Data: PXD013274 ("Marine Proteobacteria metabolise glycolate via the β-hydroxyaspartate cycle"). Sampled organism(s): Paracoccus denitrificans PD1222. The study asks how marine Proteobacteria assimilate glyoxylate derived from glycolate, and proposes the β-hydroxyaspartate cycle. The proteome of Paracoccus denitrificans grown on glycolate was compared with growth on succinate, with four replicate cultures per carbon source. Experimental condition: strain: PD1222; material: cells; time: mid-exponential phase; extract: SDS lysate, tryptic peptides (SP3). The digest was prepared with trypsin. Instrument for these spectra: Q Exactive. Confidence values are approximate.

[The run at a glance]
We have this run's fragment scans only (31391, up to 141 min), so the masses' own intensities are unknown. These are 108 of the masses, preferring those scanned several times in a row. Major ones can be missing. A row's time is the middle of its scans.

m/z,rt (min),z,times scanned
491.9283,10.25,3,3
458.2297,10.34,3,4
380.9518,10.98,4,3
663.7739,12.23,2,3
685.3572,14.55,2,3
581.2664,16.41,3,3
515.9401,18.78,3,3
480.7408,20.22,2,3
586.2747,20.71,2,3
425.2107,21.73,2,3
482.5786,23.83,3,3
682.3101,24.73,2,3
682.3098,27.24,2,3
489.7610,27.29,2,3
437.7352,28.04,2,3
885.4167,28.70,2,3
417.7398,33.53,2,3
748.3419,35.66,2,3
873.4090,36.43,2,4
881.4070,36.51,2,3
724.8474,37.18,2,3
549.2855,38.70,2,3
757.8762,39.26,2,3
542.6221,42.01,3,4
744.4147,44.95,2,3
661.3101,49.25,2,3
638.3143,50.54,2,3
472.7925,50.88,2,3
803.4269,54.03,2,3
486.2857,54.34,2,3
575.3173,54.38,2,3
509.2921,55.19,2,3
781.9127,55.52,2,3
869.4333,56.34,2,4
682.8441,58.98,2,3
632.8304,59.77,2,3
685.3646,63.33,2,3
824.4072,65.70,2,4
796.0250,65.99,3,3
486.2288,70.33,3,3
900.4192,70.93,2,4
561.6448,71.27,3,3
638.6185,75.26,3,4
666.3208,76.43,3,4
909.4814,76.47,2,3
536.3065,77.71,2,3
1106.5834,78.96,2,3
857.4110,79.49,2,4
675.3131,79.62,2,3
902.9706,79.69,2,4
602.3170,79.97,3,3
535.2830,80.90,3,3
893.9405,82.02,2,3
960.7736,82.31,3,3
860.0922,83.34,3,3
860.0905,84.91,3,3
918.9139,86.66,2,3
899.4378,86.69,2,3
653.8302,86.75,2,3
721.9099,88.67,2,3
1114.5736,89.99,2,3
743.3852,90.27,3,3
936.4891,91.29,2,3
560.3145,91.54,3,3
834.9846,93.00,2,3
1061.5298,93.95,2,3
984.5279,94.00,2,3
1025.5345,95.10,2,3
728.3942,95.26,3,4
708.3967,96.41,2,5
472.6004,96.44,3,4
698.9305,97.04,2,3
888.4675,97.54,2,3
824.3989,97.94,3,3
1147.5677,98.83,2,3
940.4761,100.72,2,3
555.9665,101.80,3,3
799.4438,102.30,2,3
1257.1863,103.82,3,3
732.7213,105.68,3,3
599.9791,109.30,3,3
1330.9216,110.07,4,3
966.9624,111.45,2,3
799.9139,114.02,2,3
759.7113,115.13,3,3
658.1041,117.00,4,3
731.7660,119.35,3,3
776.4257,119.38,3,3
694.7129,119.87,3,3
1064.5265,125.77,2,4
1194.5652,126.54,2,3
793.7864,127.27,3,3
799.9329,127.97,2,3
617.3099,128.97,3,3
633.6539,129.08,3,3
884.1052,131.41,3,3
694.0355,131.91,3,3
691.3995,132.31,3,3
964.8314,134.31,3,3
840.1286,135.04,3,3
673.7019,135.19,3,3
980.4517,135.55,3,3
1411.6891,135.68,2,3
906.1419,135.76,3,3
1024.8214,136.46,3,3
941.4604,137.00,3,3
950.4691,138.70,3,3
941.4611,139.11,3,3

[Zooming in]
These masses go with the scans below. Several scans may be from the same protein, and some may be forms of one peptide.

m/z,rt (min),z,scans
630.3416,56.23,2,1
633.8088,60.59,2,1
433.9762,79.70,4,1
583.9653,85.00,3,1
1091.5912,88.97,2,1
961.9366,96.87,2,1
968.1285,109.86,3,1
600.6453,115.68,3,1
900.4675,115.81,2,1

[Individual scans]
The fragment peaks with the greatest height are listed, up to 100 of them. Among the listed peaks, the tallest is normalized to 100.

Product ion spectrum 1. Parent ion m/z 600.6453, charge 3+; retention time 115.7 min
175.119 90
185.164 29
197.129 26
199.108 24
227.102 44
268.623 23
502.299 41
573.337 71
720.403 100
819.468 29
Peak identities: 175.119 = y1 | 502.299 = y4 | 573.337 = y5 | 720.403 = y6 | 819.468 = y7 | 199.108 = internal PE-CO | 227.102 = internal PE
Proposed peptides:
  GPSLEEAAPEVFADLVR 90%

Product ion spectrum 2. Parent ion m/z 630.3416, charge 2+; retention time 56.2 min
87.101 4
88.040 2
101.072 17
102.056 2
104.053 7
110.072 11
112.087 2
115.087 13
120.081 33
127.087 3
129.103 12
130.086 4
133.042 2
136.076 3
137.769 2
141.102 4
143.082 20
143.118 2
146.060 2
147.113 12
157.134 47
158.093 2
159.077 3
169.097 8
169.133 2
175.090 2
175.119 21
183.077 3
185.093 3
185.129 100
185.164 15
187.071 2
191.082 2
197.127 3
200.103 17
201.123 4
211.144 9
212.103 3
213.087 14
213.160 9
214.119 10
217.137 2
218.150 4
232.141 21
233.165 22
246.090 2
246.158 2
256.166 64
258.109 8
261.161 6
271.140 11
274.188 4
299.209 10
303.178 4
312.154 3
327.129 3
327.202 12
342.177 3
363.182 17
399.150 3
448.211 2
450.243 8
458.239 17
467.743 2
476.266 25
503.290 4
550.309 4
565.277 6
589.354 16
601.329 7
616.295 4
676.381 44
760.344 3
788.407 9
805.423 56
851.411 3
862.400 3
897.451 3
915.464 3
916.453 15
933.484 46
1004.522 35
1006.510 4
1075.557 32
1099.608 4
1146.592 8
Peak identities: 175.119 = y1 | 232.141 = y2 | 363.182 = y3 | 476.266 = y4 | 589.354 = y5 | 676.381 = y6 | 805.423 = y7 | 933.484 = y8 | 1004.522 = y9 | 1075.557 = y10 | 1146.592 = y11 | 185.129 = b2 | 256.166 = b3 | 327.202 = b4 | 158.093 = y1-NH3 | 916.453 = y8-NH3 | 458.239 = y8-H2O²⁺ | 157.134 = a2 | 299.209 = a4 | 115.087 = internal AA-CO | 143.082 = internal AA | 200.103 = internal AQ | 201.123 = internal SI | 214.119 = internal AAA | 258.109 = internal QE | 271.140 = internal AAQ | 342.177 = internal AAAQ | 101.072 = imm Q | 102.056 = imm E | 104.053 = imm M | 112.087 = imm R-NH3
Proposed peptides:
  LAAAQESILMGR 99%

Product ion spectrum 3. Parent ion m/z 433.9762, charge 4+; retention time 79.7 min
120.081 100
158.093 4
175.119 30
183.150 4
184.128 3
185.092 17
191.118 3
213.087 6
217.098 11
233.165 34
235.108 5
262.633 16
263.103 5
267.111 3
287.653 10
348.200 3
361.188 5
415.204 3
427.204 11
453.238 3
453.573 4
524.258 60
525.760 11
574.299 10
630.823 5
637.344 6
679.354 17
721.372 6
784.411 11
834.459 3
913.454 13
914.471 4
Peak identities: 175.119 = y1 | 427.204 = y3 | 524.258 = y4 | 262.633 = y4²⁺ | 637.344 = y5 | 784.411 = y6 | 913.454 = y7 | 525.760 = y8²⁺ | 630.823 = y10²⁺ | 679.354 = y11²⁺ | 453.238 = y11³⁺ | 158.093 = y1-NH3 | 233.165 = a2 | 185.092 = internal DP-CO | 213.087 = internal DP | 235.108 = internal FD-CO | 263.103 = internal FD | 267.111 = internal HE | 348.200 = internal PLH | 574.299 = internal PPLHE | 721.372 = internal PPLHEF | 120.081 = imm F | 453.573 = y11³⁺ isotope
Proposed peptides:
  LFDPPLHEFLPHDR 99%

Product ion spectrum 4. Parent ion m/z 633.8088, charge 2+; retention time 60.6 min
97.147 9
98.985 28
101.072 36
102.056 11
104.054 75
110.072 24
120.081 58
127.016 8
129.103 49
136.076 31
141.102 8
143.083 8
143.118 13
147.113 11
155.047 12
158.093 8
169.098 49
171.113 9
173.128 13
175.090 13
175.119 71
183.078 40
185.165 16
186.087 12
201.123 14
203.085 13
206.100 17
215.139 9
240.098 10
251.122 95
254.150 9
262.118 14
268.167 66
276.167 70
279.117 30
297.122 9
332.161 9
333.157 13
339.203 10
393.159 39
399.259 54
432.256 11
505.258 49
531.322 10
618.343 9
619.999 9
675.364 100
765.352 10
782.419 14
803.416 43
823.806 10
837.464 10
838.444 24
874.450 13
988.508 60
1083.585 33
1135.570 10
Peak identities: 175.119 = y1 | 505.258 = y4 | 618.343 = y5 | 675.364 = y6 | 803.416 = y7 | 874.450 = y8 | 988.508 = y9 | 1135.570 = y10 | 279.117 = b2 | 393.159 = b3 | 158.093 = y1-NH3 | 251.122 = a2 | 143.118 = internal GI-CO | 171.113 = internal GI | 186.087 = internal NA | 262.118 = internal FN | 333.157 = internal FNA | 101.072 = imm Q | 104.054 = imm M | 120.081 = imm F
Proposed peptides:
  MFNAQGIGLC(cam)R 99%

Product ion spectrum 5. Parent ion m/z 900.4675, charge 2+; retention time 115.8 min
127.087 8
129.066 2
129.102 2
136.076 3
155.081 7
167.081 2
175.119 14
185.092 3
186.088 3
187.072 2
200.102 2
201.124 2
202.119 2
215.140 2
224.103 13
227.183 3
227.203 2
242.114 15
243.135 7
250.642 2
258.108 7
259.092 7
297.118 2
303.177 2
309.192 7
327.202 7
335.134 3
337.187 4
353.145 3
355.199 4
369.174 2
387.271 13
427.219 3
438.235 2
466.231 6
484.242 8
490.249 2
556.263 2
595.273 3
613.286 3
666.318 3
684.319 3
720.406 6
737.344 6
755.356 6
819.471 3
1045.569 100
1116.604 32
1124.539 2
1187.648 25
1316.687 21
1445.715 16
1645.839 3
The same neutral mass as scan 1, at another charge and at about the same time. Recurring here: that scan's y1, y6 and y7.
Peak identities: 175.119 = y1 | 387.271 = y3 | 720.406 = y6 | 819.471 = y7 | 1045.569 = y9 | 1116.604 = y10 | 1187.648 = y11 | 1316.687 = y12 | 1445.715 = y13 | 1645.839 = y15 | 155.081 = b2 | 242.114 = b3 | 355.199 = b4 | 484.242 = b5 | 613.286 = b6 | 684.319 = b7 | 755.356 = b8 | 224.103 = b3-H2O | 337.187 = b4-H2O | 466.231 = b5-H2O | 595.273 = b6-H2O | 666.318 = b7-H2O | 737.344 = b8-H2O | 127.087 = a2 | 327.202 = a4 | 167.081 = internal PS-H2O | 185.092 = internal PS | 187.072 = internal AD | 201.124 = internal SL | 215.140 = internal LE-CO | 243.135 = internal LE | 259.092 = internal EE | 369.174 = internal EAAP | 427.219 = internal PSLE | 556.263 = internal PSLEE
Proposed peptides:
  GPSLEEAAPEVFADLVR 90%

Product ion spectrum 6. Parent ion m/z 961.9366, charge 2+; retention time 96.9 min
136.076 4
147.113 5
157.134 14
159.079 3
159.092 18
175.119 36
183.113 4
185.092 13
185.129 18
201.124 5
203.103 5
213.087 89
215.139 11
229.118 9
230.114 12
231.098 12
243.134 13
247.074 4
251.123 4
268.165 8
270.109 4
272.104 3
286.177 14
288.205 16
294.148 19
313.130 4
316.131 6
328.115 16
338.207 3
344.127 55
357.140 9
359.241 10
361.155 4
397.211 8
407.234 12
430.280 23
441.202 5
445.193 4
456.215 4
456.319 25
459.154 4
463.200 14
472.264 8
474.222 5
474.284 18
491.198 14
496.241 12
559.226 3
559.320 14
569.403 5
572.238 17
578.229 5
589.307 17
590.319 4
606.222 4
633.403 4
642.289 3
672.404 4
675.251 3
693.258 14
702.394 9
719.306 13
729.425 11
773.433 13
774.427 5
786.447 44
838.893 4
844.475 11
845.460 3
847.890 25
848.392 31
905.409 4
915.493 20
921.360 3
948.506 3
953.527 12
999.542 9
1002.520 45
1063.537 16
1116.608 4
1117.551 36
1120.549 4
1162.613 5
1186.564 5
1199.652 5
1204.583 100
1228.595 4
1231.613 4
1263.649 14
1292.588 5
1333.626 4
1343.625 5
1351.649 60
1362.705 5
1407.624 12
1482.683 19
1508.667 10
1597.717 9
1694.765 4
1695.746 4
Peak identities: 175.119 = y1 | 288.205 = y2 | 359.241 = y3 | 430.280 = y4 | 559.320 = y5 | 672.404 = y6 | 729.425 = y7 | 786.447 = y8 | 915.493 = y9 | 1002.520 = y10 | 1117.551 = y11 | 1204.583 = y12 | 1351.649 = y13 | 1482.683 = y14 | 1597.717 = y15 | 1694.765 = y16 | 847.890 = y16²⁺ | 905.409 = y17²⁺ | 229.118 = b2 | 441.202 = b4 | 572.238 = b5 | 719.306 = b6 | 921.360 = b8 | 1186.564 = y12-H2O | 1333.626 = y13-H2O | 838.893 = y16-H2O²⁺ | 201.124 = a2 | 157.134 = internal AL-CO | 185.092 = internal DP-CO | 185.129 = internal AL | 213.087 = internal DP | 215.139 = internal LE-CO | 243.134 = internal LE | 247.074 = internal DM | 328.115 = internal DPD | 344.127 = internal PDM | 459.154 = internal DPDM | 491.198 = internal PDMF | 578.229 = internal PDMFS | 693.258 = internal PDMFSD | 848.392 = y16²⁺ isotope
Proposed peptides:
  LDPDMFSDSEGGLEAALR 90%

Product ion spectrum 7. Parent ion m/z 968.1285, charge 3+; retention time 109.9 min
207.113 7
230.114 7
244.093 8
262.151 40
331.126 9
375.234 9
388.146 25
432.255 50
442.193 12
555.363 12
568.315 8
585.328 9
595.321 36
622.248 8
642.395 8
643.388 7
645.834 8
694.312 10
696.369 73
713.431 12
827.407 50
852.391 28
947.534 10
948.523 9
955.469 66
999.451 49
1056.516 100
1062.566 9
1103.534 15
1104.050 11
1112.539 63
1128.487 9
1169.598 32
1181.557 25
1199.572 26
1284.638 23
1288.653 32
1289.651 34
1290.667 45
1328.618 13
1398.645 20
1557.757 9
Peak identities: 262.151 = y2 | 375.234 = y3 | 432.255 = y4 | 595.321 = y5 | 696.369 = y6 | 827.407 = y7 | 955.469 = y8 | 1056.516 = y9 | 1169.598 = y10 | 1284.638 = y11 | 244.093 = b3 | 694.312 = b7 | 852.391 = b9 | 999.451 = b10 | 1112.539 = b11 | 1199.572 = b12 | 1181.557 = b12-H2O | 1328.618 = b13-H2O | 230.114 = internal TQ | 331.126 = internal TND | 388.146 = internal GTND
Proposed peptides:
  AGDIAEHSAFLSFGTNDLTQMTYGLSR 99%

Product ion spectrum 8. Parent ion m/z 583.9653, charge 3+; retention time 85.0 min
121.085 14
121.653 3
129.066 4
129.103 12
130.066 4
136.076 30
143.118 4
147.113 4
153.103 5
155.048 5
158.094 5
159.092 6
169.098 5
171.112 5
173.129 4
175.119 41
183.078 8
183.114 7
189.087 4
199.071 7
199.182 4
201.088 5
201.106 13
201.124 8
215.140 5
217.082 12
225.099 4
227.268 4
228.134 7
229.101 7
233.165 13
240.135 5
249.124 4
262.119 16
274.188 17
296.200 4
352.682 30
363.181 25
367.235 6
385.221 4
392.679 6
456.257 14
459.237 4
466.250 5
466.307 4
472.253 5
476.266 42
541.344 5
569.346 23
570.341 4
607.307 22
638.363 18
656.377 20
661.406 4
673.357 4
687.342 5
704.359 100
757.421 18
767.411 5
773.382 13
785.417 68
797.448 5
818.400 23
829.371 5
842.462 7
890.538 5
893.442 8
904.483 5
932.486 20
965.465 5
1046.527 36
Peak identities: 175.119 = y1 | 363.181 = y3 | 476.266 = y4 | 607.307 = y5 | 704.359 = y6 | 352.682 = y6²⁺ | 818.400 = y7 | 965.465 = y8 | 385.221 = b3 | 456.257 = b4 | 569.346 = b5 | 656.377 = b6 | 785.417 = b7 | 932.486 = b8 | 1046.527 = b9 | 158.094 = y1-NH3 | 459.237 = y4-NH3 | 638.363 = b6-H2O | 767.411 = b7-H2O | 541.344 = a5 | 757.421 = a7 | 143.118 = internal LG-CO | 171.112 = internal LG | 173.129 = internal LS-CO | 183.078 = internal EA-H2O | 183.114 = internal LS-H2O | 189.087 = internal SE-CO | 199.071 = internal SE-H2O | 201.088 = internal EA | 201.106 = internal PM-CO | 201.124 = internal LS | 217.082 = internal SE | 229.101 = internal PM | 262.119 = internal FN
Proposed peptides:
  RVEALSEFNPMLGMR 99%

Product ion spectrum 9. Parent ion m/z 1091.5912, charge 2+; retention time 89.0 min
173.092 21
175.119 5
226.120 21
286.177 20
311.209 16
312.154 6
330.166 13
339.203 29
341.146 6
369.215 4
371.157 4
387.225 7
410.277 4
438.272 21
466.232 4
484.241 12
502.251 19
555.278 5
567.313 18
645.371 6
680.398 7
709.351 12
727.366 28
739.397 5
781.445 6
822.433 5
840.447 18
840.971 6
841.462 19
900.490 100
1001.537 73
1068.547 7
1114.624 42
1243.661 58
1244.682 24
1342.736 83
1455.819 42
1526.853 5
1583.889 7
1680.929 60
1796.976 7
Peak identities: 175.119 = y1 | 645.371 = y6 | 900.490 = y9 | 1001.537 = y10 | 1114.624 = y11 | 1243.661 = y12 | 1342.736 = y13 | 1455.819 = y14 | 1526.853 = y15 | 1583.889 = y16 | 1680.929 = y17 | 840.971 = y17²⁺ | 173.092 = b2 | 286.177 = b3 | 387.225 = b4 | 502.251 = b5 | 727.366 = b8 | 840.447 = b9 | 369.215 = b4-H2O | 484.241 = b5-H2O | 709.351 = b8-H2O | 822.433 = b9-H2O | 226.120 = internal PGA | 312.154 = internal LTD-H2O | 330.166 = internal LTD | 339.203 = internal PGAI | 341.146 = internal DPGA | 371.157 = internal TDPG | 438.272 = internal PGAIV | 567.313 = internal PGAIVE
Proposed peptides:
  TALTDPGAIVEITPSAGIQTAR 99%

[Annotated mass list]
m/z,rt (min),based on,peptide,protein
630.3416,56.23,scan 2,LAAAQESILMGR,"Pyruvate, phosphate dikinase (A1AZF9)"
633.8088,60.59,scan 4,MFNAQGIGLC(cam)R,"Pyruvate, phosphate dikinase (A1AZF9)"
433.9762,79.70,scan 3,LFDPPLHEFLPHDR,"Pyruvate, phosphate dikinase (A1AZF9)"
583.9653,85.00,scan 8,RVEALSEFNPMLGMR,"Pyruvate, phosphate dikinase (A1AZF9)"
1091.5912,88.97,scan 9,TALTDPGAIVEITPSAGIQTAR,"Pyruvate, phosphate dikinase (A1AZF9)"
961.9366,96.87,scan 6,LDPDMFSDSEGGLEAALR,"Pyruvate, phosphate dikinase (A1AZF9)"
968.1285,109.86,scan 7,AGDIAEHSAFLSFGTNDLTQMTYGLSR,"Pyruvate, phosphate dikinase (A1AZF9)"
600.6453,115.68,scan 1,GPSLEEAAPEVFADLVR,"Pyruvate, phosphate dikinase (A1AZF9)"
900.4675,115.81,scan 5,GPSLEEAAPEVFADLVR,"Pyruvate, phosphate dikinase (A1AZF9)"

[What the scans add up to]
- Scans 1, 2, 3, 4, 5, 6, 7, 8 and 9: 8 peptides of Pyruvate, phosphate dikinase (Pden_0541, A1AZF9). These scans cover residues 2-23, 134-151, 261-277, 519-529, 586-599, 619-633, 720-746 and 831-842 of its 853 residues.